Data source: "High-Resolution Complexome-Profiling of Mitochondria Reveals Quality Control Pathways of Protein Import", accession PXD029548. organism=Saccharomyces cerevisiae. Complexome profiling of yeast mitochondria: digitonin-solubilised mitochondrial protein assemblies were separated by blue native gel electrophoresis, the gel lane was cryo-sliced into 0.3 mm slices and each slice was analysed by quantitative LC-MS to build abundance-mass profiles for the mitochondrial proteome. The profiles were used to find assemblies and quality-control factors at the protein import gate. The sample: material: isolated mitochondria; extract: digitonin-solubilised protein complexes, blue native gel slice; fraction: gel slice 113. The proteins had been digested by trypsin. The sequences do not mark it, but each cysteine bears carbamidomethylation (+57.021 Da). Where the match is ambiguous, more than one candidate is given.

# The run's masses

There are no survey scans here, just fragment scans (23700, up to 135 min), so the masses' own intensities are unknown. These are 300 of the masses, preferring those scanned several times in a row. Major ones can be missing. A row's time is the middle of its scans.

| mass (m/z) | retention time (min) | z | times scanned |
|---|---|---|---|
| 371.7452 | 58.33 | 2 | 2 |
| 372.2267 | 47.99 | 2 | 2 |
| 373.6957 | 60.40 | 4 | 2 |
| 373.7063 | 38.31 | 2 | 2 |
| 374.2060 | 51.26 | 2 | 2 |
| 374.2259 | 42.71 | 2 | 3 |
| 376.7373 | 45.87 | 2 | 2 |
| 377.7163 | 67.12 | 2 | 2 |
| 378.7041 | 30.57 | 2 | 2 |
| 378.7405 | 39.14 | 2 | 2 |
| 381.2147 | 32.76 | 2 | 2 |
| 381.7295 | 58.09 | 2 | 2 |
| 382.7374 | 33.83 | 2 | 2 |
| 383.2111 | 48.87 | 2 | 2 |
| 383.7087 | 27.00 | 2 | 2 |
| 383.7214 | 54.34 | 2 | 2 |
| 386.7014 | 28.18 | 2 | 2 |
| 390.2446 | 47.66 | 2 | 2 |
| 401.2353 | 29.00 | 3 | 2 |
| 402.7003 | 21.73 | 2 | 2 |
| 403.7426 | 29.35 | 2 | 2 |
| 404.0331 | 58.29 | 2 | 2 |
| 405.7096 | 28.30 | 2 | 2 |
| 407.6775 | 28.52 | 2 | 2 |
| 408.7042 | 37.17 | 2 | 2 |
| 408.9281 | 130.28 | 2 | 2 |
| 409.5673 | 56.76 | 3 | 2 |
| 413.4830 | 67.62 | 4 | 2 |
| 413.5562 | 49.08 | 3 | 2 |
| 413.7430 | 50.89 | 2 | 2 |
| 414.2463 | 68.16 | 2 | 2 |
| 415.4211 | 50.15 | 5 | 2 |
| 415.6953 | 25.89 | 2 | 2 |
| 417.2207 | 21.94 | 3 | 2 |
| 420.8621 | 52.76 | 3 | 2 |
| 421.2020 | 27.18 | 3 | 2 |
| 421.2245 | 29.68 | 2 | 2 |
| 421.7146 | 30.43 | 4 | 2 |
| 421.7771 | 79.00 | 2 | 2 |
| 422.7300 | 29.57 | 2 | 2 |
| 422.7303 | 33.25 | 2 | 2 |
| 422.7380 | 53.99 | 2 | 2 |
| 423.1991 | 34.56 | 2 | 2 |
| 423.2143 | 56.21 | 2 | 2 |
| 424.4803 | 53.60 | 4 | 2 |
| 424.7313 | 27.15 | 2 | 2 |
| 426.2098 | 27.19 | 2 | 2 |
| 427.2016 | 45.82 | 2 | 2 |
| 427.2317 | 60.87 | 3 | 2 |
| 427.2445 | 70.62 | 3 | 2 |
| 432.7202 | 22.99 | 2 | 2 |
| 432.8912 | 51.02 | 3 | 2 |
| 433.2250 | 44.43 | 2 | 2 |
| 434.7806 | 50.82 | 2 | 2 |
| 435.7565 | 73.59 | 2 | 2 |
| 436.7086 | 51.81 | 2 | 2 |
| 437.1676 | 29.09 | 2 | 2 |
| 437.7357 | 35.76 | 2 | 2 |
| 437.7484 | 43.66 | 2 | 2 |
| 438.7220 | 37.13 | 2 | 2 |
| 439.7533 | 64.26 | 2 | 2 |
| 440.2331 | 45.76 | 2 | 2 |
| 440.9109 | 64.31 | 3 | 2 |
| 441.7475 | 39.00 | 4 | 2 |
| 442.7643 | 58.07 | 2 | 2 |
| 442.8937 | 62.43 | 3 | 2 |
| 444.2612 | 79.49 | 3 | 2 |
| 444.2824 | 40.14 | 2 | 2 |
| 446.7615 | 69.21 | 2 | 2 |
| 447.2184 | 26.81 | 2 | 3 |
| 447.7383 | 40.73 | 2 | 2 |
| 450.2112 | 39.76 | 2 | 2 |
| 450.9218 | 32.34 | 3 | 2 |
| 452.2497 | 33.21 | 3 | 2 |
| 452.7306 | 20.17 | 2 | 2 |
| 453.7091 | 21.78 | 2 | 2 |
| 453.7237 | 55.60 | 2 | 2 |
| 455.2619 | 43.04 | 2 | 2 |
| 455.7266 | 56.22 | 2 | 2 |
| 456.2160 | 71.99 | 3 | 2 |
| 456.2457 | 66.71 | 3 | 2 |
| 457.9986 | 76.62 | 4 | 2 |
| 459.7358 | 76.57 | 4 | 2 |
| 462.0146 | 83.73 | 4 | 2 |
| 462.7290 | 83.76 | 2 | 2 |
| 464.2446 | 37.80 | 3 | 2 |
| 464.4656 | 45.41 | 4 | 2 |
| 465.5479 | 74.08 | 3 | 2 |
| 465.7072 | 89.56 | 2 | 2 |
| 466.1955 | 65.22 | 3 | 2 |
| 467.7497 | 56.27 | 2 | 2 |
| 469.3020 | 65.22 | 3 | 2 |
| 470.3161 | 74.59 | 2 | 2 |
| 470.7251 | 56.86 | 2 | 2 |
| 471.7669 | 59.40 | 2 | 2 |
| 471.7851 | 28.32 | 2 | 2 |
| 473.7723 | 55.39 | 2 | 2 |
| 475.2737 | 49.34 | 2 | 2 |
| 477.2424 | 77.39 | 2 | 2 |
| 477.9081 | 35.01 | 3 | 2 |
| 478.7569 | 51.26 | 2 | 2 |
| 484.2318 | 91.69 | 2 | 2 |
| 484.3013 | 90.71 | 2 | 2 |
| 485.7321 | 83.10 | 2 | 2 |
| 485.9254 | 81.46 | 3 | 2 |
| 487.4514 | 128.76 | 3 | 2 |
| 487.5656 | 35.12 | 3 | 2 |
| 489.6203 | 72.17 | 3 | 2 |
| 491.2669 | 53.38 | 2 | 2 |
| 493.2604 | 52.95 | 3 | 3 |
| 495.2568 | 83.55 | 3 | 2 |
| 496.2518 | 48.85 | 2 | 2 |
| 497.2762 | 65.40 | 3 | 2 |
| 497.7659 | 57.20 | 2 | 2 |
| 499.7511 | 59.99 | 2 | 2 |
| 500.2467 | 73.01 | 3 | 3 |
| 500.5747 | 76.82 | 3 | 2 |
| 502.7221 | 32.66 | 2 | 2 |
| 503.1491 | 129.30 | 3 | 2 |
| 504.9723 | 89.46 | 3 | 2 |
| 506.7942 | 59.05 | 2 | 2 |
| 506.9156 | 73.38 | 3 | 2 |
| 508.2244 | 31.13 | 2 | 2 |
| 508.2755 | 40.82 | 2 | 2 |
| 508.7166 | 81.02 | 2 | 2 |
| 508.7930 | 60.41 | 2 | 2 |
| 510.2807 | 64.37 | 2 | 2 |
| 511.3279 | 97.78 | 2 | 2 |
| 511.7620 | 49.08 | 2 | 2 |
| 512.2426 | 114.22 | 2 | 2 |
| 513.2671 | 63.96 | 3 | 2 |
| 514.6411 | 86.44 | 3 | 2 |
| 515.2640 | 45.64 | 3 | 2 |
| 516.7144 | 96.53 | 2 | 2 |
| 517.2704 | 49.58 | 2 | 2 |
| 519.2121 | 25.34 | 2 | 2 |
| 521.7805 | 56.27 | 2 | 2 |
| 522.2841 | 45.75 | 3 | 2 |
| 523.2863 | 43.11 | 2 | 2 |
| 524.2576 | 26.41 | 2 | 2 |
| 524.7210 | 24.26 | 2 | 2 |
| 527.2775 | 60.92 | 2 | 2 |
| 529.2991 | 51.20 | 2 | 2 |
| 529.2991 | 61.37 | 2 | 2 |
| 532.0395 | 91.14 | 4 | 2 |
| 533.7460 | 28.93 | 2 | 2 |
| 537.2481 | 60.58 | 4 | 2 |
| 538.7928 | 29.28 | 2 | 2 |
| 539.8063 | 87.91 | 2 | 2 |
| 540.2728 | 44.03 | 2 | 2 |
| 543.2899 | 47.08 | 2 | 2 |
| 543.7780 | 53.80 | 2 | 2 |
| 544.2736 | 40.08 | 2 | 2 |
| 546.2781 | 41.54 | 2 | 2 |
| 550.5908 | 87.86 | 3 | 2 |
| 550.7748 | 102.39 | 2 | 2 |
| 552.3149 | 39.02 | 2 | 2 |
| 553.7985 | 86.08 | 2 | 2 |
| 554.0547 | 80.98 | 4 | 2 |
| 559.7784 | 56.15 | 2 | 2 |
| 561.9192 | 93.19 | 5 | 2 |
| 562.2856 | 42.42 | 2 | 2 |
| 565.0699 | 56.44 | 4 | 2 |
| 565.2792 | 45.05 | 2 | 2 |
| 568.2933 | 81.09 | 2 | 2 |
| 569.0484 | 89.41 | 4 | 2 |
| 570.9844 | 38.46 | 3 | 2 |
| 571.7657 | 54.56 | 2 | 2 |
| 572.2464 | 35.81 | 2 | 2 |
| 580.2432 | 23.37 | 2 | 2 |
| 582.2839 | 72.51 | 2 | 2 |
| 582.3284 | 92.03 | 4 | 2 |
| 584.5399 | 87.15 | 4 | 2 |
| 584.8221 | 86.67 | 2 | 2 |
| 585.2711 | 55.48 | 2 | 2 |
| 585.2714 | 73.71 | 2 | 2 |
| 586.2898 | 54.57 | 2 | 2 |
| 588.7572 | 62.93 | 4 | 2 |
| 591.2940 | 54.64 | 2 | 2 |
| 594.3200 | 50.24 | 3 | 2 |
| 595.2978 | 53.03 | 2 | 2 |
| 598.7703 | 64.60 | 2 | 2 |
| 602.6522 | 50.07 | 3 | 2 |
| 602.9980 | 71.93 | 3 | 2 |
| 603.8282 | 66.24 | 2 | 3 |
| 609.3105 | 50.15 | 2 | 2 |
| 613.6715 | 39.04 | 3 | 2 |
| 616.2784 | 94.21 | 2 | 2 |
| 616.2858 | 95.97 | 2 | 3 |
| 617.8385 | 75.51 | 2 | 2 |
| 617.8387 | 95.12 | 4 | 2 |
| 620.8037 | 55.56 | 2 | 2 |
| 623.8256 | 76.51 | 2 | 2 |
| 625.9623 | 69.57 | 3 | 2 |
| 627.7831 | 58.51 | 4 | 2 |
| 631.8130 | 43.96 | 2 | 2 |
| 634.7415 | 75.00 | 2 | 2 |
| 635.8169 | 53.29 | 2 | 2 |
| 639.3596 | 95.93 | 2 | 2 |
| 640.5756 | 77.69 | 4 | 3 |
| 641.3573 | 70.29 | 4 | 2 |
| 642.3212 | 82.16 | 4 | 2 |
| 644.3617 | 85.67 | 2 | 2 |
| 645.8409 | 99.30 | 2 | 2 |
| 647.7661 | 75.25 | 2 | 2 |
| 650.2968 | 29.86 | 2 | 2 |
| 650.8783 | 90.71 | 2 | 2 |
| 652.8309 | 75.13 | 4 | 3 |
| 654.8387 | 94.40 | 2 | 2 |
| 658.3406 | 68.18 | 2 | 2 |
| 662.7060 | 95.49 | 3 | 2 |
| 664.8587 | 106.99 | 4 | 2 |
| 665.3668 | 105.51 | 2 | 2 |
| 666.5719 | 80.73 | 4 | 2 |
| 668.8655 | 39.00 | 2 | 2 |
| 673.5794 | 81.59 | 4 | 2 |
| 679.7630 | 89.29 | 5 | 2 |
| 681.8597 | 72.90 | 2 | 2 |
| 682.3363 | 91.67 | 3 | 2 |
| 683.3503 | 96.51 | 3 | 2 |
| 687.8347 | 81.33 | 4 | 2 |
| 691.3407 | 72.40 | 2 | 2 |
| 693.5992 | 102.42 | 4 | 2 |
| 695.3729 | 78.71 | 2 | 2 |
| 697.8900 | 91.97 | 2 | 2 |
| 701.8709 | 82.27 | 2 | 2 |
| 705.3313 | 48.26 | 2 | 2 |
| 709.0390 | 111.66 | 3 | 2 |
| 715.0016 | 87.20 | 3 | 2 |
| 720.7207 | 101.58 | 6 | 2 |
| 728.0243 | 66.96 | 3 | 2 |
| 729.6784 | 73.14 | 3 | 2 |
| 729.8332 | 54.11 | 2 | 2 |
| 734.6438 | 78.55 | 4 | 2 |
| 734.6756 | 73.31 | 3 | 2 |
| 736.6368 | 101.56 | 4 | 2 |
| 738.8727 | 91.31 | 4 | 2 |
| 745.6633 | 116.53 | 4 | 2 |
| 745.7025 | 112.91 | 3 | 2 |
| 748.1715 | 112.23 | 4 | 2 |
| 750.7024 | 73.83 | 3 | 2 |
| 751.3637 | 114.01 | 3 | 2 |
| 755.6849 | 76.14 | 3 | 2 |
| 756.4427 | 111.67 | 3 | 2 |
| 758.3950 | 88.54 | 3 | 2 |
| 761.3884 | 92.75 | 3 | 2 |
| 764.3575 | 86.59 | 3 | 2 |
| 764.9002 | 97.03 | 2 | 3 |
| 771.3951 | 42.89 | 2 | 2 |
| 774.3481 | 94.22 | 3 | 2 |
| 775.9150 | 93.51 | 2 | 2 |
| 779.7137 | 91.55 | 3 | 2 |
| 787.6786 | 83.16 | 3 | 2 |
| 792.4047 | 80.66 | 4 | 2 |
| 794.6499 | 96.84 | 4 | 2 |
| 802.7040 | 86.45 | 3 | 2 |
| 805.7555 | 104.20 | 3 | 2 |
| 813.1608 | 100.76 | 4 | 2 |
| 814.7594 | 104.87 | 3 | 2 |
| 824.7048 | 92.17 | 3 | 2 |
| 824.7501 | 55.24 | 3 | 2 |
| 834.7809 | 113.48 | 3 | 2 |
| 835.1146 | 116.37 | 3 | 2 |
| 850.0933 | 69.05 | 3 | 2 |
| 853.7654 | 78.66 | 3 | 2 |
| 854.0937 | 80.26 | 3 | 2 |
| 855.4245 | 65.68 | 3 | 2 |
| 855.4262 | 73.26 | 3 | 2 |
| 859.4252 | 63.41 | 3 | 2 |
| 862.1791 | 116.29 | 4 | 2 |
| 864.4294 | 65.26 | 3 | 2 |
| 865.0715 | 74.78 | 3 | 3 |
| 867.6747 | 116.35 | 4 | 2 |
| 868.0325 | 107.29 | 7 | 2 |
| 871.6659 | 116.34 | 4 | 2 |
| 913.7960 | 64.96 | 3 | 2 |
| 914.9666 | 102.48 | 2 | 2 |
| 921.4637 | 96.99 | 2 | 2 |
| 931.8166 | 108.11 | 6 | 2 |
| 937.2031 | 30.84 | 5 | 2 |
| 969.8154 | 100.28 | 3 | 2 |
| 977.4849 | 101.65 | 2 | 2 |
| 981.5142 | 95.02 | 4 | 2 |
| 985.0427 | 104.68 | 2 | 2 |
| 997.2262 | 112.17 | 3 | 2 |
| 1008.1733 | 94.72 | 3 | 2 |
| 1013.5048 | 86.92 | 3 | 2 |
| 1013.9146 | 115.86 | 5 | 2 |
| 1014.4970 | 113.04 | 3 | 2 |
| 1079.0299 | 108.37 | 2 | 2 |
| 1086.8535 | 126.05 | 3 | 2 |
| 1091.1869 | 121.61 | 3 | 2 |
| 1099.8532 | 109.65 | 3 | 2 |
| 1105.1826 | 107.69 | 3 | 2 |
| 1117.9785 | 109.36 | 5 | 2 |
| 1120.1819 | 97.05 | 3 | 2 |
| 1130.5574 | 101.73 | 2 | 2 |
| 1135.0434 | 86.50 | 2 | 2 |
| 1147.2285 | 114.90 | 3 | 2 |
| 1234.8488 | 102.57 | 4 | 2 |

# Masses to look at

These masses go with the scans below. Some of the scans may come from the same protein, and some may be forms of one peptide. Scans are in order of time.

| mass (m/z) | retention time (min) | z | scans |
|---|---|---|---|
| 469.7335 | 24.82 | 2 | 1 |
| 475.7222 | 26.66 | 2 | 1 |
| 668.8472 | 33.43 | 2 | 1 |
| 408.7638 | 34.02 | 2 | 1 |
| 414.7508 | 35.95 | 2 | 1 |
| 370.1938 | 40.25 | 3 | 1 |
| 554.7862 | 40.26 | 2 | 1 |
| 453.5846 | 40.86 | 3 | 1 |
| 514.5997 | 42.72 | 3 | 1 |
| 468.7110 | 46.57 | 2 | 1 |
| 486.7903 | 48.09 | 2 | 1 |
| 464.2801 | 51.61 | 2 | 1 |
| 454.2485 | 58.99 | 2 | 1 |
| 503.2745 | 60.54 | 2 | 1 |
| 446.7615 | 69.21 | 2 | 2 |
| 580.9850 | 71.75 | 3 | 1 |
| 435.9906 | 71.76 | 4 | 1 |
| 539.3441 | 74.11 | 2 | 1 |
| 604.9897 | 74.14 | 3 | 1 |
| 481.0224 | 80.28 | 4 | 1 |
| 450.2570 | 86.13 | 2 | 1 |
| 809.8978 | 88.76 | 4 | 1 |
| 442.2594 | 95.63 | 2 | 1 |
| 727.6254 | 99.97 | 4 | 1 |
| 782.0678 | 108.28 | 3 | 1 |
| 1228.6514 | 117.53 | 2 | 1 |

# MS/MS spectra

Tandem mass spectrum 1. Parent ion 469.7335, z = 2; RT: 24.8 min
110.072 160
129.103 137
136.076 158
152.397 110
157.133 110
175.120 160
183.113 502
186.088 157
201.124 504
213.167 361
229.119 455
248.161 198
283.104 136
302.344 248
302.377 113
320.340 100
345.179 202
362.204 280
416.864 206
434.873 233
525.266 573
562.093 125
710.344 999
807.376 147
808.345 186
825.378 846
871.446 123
Proposed sequence: LDGQYNTK - secure
Assignments:
ion	m/z
y1-H2O	129.103
imm Y	136.076
GQ internal	186.088
a2	201.124
b2	229.119
y2	248.161
y3-NH3	345.179
y3	362.204
y4	525.266
y6	710.344
y7-NH3	808.345
y7	825.378

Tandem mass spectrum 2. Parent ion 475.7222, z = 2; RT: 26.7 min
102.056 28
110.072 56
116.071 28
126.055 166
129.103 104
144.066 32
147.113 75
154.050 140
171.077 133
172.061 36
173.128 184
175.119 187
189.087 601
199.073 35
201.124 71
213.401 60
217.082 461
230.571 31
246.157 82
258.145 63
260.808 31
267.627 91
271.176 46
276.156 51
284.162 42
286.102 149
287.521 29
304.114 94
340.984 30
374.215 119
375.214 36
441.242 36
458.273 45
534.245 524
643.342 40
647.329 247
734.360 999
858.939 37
Proposed sequence: SESLCQAR - secure
Assignments:
ion	m/z
imm E	102.056
SL-CO internal	173.128
y1	175.119
a2	189.087
b2-H2O	199.073
SL internal	201.124
b2	217.082
y2	246.157
y4 2+	267.627
b3-H2O	286.102
b3	304.114
y3	374.215
y4	534.245
y5	647.329
y6	734.360

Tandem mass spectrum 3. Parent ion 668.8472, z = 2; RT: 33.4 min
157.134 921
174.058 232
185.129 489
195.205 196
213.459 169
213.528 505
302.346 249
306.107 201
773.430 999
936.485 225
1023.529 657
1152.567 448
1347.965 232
Proposed sequence: AIESYGTASGKPR - probable
Assignments:
ion	m/z
a2	157.134
b2	185.129
y8	773.430
y9	936.485
y10	1023.529
y11	1152.567

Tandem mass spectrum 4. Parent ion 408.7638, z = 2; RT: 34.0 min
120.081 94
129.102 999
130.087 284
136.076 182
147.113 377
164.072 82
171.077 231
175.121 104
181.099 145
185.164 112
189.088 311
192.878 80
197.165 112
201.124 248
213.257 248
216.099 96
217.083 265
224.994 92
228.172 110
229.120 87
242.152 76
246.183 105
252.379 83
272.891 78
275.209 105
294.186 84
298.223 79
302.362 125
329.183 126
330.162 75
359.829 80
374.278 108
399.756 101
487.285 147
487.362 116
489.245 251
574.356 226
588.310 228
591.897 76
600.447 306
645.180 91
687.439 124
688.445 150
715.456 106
Proposed sequence: TDLLVKK - secure
Assignments:
ion	m/z
y1-H2O	129.102
y1-NH3	130.087
y1	147.113
a2	189.088
b2	217.083
y2	275.209
y3	374.278
prec-H2O 2+	399.756
y4	487.362
y5	600.447

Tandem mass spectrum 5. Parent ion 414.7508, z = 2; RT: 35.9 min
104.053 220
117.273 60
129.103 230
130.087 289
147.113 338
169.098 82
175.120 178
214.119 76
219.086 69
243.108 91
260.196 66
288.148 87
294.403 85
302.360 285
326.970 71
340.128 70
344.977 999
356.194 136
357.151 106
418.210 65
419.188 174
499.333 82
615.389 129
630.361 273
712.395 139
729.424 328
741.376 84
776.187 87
Proposed sequence: VNNQLIK - favoured
Assignments:
ion	m/z
y1-H2O	129.103
y1-NH3	130.087
y1	147.113
b2	214.119
y2	260.196
NQL internal	356.194
NNQ internal	357.151
y5	615.389
y6-NH3	712.395
y6	729.424

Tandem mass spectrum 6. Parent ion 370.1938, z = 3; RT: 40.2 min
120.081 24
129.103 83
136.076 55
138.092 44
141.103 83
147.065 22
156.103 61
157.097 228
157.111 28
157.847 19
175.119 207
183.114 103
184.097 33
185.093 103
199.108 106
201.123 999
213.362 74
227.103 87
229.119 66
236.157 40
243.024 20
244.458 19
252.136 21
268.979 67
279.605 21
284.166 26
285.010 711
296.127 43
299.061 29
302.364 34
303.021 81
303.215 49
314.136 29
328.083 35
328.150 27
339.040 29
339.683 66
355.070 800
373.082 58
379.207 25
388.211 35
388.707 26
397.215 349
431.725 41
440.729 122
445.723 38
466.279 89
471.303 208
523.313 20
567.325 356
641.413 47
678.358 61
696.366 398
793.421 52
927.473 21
Proposed sequence: DLSPETYKR - secure
Assignments:
ion	m/z
imm Y	136.076
SP-CO internal	157.097
y1	175.119
SP internal	185.093
PE-CO internal	199.108
a2	201.123
PE internal	227.103
b2	229.119
y4 2+	284.166
SPE-H2O internal	296.127
y2	303.215
SPE internal	314.136
PET internal	328.150
y5-H2O 2+	339.683
y6-H2O 2+	388.211
y6 2+	397.215
y7-H2O 2+	431.725
y7 2+	440.729
y3	466.279
y4	567.325
y5-H2O	678.358
y5	696.366
y6	793.421

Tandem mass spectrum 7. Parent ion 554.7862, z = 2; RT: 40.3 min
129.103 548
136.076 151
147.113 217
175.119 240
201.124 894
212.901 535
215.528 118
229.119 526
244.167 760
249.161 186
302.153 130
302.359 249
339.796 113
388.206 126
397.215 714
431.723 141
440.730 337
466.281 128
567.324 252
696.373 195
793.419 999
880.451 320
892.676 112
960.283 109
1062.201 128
Same neutral mass as scan 6, at another charge and at about the same time. Shared peaks include that scan's b2, y1, y3, y4, y5, y6, y6 2+ and y7 2+.
Proposed sequence: DLSPETYKR - secure
Assignments:
ion	m/z
imm Y	136.076
y1	175.119
a2	201.124
b2	229.119
y6-H2O 2+	388.206
y6 2+	397.215
y7-H2O 2+	431.723
y7 2+	440.730
y3	466.281
y4	567.324
y5	696.373
y6	793.419
y7	880.451

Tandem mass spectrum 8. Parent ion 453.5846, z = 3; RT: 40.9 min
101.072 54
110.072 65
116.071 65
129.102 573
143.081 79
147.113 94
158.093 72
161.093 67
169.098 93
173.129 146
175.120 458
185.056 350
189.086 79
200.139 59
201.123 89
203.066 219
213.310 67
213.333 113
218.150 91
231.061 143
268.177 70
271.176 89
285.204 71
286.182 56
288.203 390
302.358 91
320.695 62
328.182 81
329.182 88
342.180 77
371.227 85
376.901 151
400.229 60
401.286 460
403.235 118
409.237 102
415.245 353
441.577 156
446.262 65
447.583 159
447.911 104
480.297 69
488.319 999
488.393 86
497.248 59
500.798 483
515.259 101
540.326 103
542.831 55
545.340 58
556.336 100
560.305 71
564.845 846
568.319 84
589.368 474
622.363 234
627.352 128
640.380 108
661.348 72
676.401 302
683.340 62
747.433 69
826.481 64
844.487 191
Proposed sequence: DDKRPASTSLLR - secure
Assignments:
ion	m/z
y1-NH3	158.093
ST-CO internal	161.093
PA internal	169.098
SL-CO internal	173.129
y1	175.120
ST internal	189.086
SL internal	201.123
a2	203.066
b2	231.061
y2-NH3	271.176
KR internal	285.204
y5-H2O 2+	286.182
y2	288.203
b6 2+	342.180
y10 3+	376.901
DKR internal	400.229
y3	401.286
y11 3+	415.245
prec-H2O 3+	447.583
prec-NH3 3+	447.911
y4	488.319
b4-H2O	497.248
y9 2+	500.798
b4	515.259
y10-NH3 2+	556.336
y10 2+	564.845
y5	589.368
y11 2+	622.363
y6	676.401
b6	683.340
y7	747.433
y8-H2O	826.481
y8	844.487

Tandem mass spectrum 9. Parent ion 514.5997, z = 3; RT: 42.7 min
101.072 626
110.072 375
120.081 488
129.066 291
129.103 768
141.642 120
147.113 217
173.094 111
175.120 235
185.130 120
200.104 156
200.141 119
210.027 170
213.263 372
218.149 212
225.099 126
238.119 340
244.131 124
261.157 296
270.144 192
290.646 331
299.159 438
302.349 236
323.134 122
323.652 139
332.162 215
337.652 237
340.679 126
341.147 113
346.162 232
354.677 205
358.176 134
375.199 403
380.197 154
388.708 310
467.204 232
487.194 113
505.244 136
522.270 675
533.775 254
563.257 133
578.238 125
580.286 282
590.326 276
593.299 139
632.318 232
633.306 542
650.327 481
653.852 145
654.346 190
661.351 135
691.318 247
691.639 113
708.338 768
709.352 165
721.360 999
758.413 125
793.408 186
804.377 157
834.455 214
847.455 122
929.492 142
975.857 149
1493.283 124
Proposed sequence: LSHNQQLAQFNNK - secure
Assignments:
ion	m/z
imm Q	101.072
imm H	110.072
imm F	120.081
y1-H2O	129.103
y1	147.113
LA internal	185.130
AQ internal	200.104
SH internal	225.099
y2-NH3	244.131
y2	261.157
b5 2+	290.646
b6-NH3 2+	346.162
b6 2+	354.677
y3-NH3	358.176
y3	375.199
SHNQ internal	467.204
y4-NH3	505.244
y4	522.270
b5-NH3	563.257
b5	580.286
b11-H2O 2+	632.318
y5-NH3	633.306
y5	650.327
b6-NH3	691.318
b6	708.338
y6	721.360
y7	834.455

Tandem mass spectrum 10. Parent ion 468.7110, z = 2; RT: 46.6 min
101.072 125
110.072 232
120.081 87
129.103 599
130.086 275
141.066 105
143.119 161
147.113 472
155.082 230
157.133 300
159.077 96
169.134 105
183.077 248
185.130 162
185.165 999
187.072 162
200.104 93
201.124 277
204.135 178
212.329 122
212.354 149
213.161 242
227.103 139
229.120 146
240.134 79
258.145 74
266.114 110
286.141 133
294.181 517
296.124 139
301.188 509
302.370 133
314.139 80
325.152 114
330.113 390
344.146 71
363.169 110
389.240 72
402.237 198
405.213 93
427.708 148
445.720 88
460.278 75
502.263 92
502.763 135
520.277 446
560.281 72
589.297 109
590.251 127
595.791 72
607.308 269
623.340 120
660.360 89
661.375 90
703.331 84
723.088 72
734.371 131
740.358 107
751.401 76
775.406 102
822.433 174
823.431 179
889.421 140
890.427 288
Proposed sequence: (pyro)-QAM(ox)SPEFK - secure
Assignments:
ion	m/z
imm Q	101.072
imm F	120.081
y1-H2O	129.103
y1-NH3	130.086
y1	147.113
a2	155.082
b2	183.077
b3-CH4SO	266.114
y2	294.181
b3	330.113
y3-H2O	405.213
y4-H2O	502.263
y4	520.277
y5-H2O	589.297
y5	607.308

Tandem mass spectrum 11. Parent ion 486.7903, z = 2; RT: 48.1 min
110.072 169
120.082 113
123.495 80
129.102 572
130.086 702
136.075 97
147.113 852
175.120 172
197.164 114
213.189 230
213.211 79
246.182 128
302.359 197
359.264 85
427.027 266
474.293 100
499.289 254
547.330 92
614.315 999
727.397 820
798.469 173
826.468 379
Proposed sequence: (fo)-QKTDLLVK - outside chance; alternatively QKT(fo)DLLVK - outside chance
Same sequence; the site is what is uncertain.
Assignments (best match):
ion	m/z
y1-H2O	129.102
y1-NH3	130.086
y1	147.113
y2	246.182
y3	359.264
b5	614.315
b6	727.397
a7	798.469
b7	826.468

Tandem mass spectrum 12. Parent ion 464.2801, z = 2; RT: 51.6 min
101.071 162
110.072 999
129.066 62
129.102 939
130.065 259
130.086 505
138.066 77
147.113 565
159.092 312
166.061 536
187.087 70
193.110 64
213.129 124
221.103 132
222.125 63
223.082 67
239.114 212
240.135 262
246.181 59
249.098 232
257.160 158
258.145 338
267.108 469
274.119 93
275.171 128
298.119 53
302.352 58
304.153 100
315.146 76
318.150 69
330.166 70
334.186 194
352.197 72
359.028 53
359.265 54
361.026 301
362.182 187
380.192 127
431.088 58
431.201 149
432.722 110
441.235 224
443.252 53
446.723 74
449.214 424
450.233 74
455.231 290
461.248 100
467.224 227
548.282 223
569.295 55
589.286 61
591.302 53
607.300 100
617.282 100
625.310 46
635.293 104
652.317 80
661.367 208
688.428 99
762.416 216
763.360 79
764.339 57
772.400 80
Proposed sequence: (pyro)-QKTDLLVK - probable
Assignments:
ion	m/z
imm Q	101.071
y1-H2O	129.102
y1-NH3	130.086
y1	147.113
b2-H2O	222.125
b2	240.135
y2	246.181
y3	359.265
b5	569.295
y6	688.428

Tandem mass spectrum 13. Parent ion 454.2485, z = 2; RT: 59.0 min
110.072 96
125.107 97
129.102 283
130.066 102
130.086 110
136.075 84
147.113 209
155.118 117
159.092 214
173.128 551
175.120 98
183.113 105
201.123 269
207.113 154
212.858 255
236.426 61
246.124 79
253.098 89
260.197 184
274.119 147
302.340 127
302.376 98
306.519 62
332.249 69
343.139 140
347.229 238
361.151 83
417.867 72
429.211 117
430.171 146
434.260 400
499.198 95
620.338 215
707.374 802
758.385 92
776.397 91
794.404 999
Proposed sequence: LSSWSSLK - secure
Assignments:
ion	m/z
y1-H2O	129.102
y1-NH3	130.086
y1	147.113
imm W	159.092
a2	173.128
b2-H2O	183.113
b2	201.123
SW-CO internal	246.124
y2	260.197
SW internal	274.119
SSW-H2O internal	343.139
y3	347.229
SSW internal	361.151
y4	434.260
y5	620.338
y6	707.374
y7-H2O	776.397
y7	794.404

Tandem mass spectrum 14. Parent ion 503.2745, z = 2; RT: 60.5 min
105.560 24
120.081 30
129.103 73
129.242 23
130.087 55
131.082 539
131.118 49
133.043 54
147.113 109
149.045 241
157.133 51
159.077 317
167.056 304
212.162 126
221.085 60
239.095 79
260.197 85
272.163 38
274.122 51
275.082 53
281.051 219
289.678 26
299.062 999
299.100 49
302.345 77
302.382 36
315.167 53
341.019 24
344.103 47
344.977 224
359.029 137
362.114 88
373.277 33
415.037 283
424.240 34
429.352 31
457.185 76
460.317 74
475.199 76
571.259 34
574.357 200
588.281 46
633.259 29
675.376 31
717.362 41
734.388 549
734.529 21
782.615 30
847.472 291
Proposed sequence: SALCNSLLK - secure
Assignments:
ion	m/z
y1-H2O	129.103
y1-NH3	130.087
a2	131.082
imm C(cam)	133.043
y1	147.113
b2	159.077
y2	260.197
b3	272.163
NSL internal	315.167
CNS-H2O internal	344.103
CNS internal	362.114
y3	373.277
y7 2+	424.240
y4	460.317
LCNS internal	475.199
y5	574.357
y6-NH3	717.362
y6	734.388
y7	847.472

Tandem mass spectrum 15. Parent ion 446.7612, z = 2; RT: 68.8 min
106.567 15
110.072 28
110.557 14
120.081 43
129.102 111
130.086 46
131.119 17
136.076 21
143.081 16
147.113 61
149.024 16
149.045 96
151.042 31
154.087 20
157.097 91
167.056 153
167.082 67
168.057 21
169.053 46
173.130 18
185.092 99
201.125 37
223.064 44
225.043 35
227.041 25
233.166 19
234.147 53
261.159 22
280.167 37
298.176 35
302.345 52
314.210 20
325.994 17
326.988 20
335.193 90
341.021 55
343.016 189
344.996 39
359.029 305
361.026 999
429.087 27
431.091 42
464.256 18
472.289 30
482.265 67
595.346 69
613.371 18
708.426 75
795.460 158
Proposed sequence: PSLLFTSK - secure
Assignments:
ion	m/z
imm F	120.081
y1-H2O	129.102
y1-NH3	130.086
y1	147.113
a2	157.097
b2-H2O	167.082
b2	185.092
y2	234.147
b3-H2O	280.167
b3	298.176
SLL internal	314.210
y3	335.193
y4-H2O	464.256
y4	482.265
y5	595.346
y6	708.426
y7	795.460

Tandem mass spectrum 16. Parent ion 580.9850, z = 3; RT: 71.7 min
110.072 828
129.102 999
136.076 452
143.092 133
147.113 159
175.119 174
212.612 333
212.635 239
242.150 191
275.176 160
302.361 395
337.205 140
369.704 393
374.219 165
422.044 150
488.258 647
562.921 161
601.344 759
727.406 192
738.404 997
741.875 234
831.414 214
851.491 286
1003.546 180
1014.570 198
Proposed sequence: KLQELDYIHLNAQR - secure
Assignments:
ion	m/z
imm H	110.072
imm Y	136.076
y1	175.119
LQ internal	242.150
y6 2+	369.704
y3	374.219
y4	488.258
y5	601.344
b6	727.406
y6	738.404
y12-NH3 2+	741.875
y7	851.491
b8	1003.546

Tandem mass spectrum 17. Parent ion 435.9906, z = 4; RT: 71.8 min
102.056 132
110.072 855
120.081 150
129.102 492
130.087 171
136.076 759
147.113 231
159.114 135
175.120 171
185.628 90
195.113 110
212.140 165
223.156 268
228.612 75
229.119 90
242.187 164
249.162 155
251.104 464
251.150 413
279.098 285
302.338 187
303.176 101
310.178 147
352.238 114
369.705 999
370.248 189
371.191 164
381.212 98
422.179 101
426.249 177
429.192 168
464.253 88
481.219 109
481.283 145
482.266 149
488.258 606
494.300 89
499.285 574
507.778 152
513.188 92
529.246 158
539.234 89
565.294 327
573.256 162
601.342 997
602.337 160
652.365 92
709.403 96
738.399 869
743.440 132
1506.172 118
Same neutral mass as scan 16, in a different charge state and at about the same time. The peaks in common include scan 16's y1, y4, y5, y6 and y6 2+.
Proposed sequence: KLQELDYIHLNAQR - secure
Assignments:
ion	m/z
imm E	102.056
imm H	110.072
imm Y	136.076
y1	175.120
b3 2+	185.628
IH-CO internal	223.156
LD internal	229.119
b2	242.187
DY-CO internal	251.104
IH internal	251.150
DY internal	279.098
y2	303.176
b3-H2O	352.238
y6 2+	369.705
b3	370.248
LQE internal	371.191
y7 2+	426.249
b4-H2O	481.283
b4-NH3	482.266
y4	488.258
b4	499.285
y8 2+	507.778
y9 2+	565.294
y5	601.342
y6	738.399

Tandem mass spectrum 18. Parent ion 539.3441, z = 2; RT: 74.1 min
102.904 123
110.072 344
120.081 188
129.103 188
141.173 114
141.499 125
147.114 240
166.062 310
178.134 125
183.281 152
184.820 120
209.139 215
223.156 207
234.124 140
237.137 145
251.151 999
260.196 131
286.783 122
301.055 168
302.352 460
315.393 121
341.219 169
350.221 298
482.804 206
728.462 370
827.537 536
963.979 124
Proposed sequence: LHVLQLNIK - secure
Assignments:
ion	m/z
imm H	110.072
y1-H2O	129.103
y1	147.114
HV-CO internal	209.139
a2	223.156
HV internal	237.137
b2	251.151
y2	260.196
VLQ internal	341.219
b3	350.221
y8 2+	482.804
y6	728.462
y7	827.537

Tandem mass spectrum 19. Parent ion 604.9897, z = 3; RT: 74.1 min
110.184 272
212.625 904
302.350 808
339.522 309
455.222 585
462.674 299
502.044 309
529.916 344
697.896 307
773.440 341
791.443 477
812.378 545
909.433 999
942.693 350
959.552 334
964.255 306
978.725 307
Proposed sequence: (pyro)-QKHSITLIPSENFTSK - uncertain
Assignments:
ion	m/z
y8 2+	455.222
b7-H2O	773.440
b7	791.443
y7	812.378
y8	909.433

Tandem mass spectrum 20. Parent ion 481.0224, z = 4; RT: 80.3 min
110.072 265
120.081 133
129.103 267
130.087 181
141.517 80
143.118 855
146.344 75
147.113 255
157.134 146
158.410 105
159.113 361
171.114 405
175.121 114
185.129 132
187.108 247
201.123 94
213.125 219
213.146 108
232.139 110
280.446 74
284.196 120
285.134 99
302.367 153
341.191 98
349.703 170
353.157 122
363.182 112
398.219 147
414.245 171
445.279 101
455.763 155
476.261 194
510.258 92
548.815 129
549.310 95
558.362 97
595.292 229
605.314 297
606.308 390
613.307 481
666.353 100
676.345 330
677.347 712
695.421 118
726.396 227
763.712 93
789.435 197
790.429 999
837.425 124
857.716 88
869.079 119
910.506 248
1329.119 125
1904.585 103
Proposed sequence: LFHSQIVSVTNHLNALK - secure
Assignments:
ion	m/z
imm H	110.072
imm F	120.081
y1-H2O	129.103
y1-NH3	130.087
y1	147.113
HSQ internal	353.157
b3	398.219
y4	445.279
y8 2+	455.763
y10 2+	548.815
y5	558.362
b5-H2O	595.292
b11-NH3 2+	605.314
b5	613.307
y6	695.421
b6	726.396
y8	910.506

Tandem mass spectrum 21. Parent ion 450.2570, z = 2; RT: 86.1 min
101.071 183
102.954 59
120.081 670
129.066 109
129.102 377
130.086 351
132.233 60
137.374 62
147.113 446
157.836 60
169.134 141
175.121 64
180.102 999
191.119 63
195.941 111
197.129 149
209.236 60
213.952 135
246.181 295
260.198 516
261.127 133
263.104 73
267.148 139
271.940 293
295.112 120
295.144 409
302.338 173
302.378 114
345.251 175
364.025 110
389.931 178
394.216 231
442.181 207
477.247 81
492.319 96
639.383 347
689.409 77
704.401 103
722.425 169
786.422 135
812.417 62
Proposed sequence: LM(ox)FFVVK - secure
Assignments:
ion	m/z
imm F	120.081
y1-H2O	129.102
y1-NH3	130.086
y1	147.113
b2-CH4SO	197.129
y2	246.181
b2	261.127
y3	345.251
M(ox)FF internal	442.181
y4	492.319
y5	639.383
y6-CH4SO	722.425
y6	786.422

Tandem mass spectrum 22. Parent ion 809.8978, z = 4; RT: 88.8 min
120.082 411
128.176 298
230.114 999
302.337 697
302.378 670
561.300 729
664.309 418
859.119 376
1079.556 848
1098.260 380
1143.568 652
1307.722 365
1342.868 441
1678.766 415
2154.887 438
Proposed sequence: TQAFM(ox)DQLQEENNIRPIFIAANDEREK - uncertain
Assignments:
ion	m/z
imm F	120.082
b2	230.114
y4	561.300
y18 2+	1079.556
y19 2+	1143.568
b14	1678.766

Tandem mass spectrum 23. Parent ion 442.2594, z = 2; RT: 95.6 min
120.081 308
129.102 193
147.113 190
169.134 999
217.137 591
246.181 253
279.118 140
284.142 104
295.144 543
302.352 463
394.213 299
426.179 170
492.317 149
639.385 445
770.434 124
Relative to scan 21, the neutral mass is about 16.00 Da lighter. Shared peaks include scan 21's y1, y2, y4 and y5.
Proposed sequence: LMFFVVK - secure
Assignments:
ion	m/z
imm F	120.081
y1-H2O	129.102
y1	147.113
a2	217.137
y2	246.181
MF internal	279.118
FF internal	295.144
FFV internal	394.213
y4	492.317
y5	639.385

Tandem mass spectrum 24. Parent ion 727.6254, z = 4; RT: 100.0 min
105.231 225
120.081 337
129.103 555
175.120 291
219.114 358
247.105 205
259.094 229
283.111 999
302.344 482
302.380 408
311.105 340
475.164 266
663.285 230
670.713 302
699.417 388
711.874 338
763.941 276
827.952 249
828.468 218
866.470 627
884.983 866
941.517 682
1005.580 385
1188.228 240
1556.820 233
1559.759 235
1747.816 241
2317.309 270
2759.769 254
Proposed sequence: M(ox)YSEEEIKINEQLETLRPEILSAR - probable
Assignments:
ion	m/z
y1	175.120
EE internal	259.094
a2	283.111
b2	311.105
SEEE internal	475.164
y17 3+	670.713
y12 2+	699.417
y14 2+	827.952
y22 3+	866.470
y15 2+	884.983
y16 2+	941.517
y17 2+	1005.580
b13-CH4SO	1559.759

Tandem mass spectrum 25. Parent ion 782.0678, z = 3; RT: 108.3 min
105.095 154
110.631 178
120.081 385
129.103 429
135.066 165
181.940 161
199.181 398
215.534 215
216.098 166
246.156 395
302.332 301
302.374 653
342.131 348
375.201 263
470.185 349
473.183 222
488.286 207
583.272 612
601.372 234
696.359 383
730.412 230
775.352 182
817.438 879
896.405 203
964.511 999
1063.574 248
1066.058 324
Proposed sequence: LLPEDQLPCTNVFSEILEAR - probable
Assignments:
ion	m/z
imm F	120.081
a2	199.181
TN internal	216.098
y2	246.156
PED internal	342.131
y3	375.201
PCTN internal	473.183
y4	488.286
PEDQL internal	583.272
y5	601.372
b6	696.359
y6	730.412
y7	817.438
y8	964.511
y9	1063.574

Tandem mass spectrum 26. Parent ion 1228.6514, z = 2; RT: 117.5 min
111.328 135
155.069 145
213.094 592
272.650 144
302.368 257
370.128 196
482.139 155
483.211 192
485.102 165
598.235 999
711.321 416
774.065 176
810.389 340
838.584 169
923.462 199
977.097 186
Proposed sequence: (pyro)-QEEIDLVIFVVNAENQLTLSAK - probable
Assignments:
ion	m/z
b3	370.128
b4	483.211
b5	598.235
b6	711.321
b7	810.389
b8	923.462

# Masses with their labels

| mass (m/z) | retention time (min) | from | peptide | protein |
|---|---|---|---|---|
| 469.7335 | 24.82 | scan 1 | LDGQYNTK | FZO1 |
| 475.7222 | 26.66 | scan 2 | SESLCQAR | SHM1 |
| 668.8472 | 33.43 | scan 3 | AIESYGTASGKPR | CPR3 |
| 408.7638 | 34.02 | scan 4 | TDLLVKK | FZO1 |
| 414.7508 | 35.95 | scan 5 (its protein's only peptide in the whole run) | VNNQLIK (uncertain) | RPL9A (or a close relative), if the peptide is right (rests on one peptide) |
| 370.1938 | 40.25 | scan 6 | DLSPETYKR | FZO1 |
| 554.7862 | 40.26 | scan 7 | DLSPETYKR | FZO1 |
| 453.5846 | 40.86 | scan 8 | DDKRPASTSLLR | FZO1 |
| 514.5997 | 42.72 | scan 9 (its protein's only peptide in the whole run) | LSHNQQLAQFNNK | PAM17 (rests on one peptide) |
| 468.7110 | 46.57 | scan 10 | (pyro)-QAM(ox)SPEFK | SHM1 |
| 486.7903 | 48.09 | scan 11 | (fo)-QKTDLLVK (only a guess) | FZO1, if the peptide is right |
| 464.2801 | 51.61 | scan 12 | (pyro)-QKTDLLVK | FZO1 |
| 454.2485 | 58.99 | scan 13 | LSSWSSLK | FZO1 |
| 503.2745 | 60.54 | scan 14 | SALCNSLLK | FZO1 |
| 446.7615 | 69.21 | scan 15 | PSLLFTSK | FZO1 |
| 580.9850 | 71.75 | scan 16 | KLQELDYIHLNAQR | FZO1 |
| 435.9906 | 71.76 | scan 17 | KLQELDYIHLNAQR | FZO1 |
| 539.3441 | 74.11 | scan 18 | LHVLQLNIK | FZO1 |
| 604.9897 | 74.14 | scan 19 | (pyro)-QKHSITLIPSENFTSK (uncertain) | SHM1, if the peptide is right |
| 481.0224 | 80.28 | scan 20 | LFHSQIVSVTNHLNALK | FZO1 |
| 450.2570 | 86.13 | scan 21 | LM(ox)FFVVK | FZO1 |
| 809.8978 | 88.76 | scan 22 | TQAFM(ox)DQLQEENNIRPIFIAANDEREK (uncertain) | FZO1, if the peptide is right |
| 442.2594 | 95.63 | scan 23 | LMFFVVK | FZO1 |
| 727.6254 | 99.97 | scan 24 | M(ox)YSEEEIKINEQLETLRPEILSAR | FZO1 |
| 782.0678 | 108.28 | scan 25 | LLPEDQLPCTNVFSEILEAR | FZO1 |
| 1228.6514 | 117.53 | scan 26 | (pyro)-QEEIDLVIFVVNAENQLTLSAK | FZO1 |

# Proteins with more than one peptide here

- Scans 1, 4, 6, 7, 8, 12, 13, 14, 15, 16, 17, 18, 20, 21, 23, 24, 25 and 26: 15 peptides of Mitofusin FZO1 (FZO1, P38297). These scans cover residues 133-149, 164-180, 201-209, 212-231, 292-303, 331-352, 364-370, 391-399, 489-512, 589-597, 696-703, 728-735 and 772-785 of its 855 residues. Scans 11 and 22 may belong here too.
- Scans 2 and 10: 2 peptides of Serine hydroxymethyltransferase, mitochondrial (SHM1, P37292). These scans cover residues 99-106 and 325-332 of its 490 residues. Scan 19 may belong here too.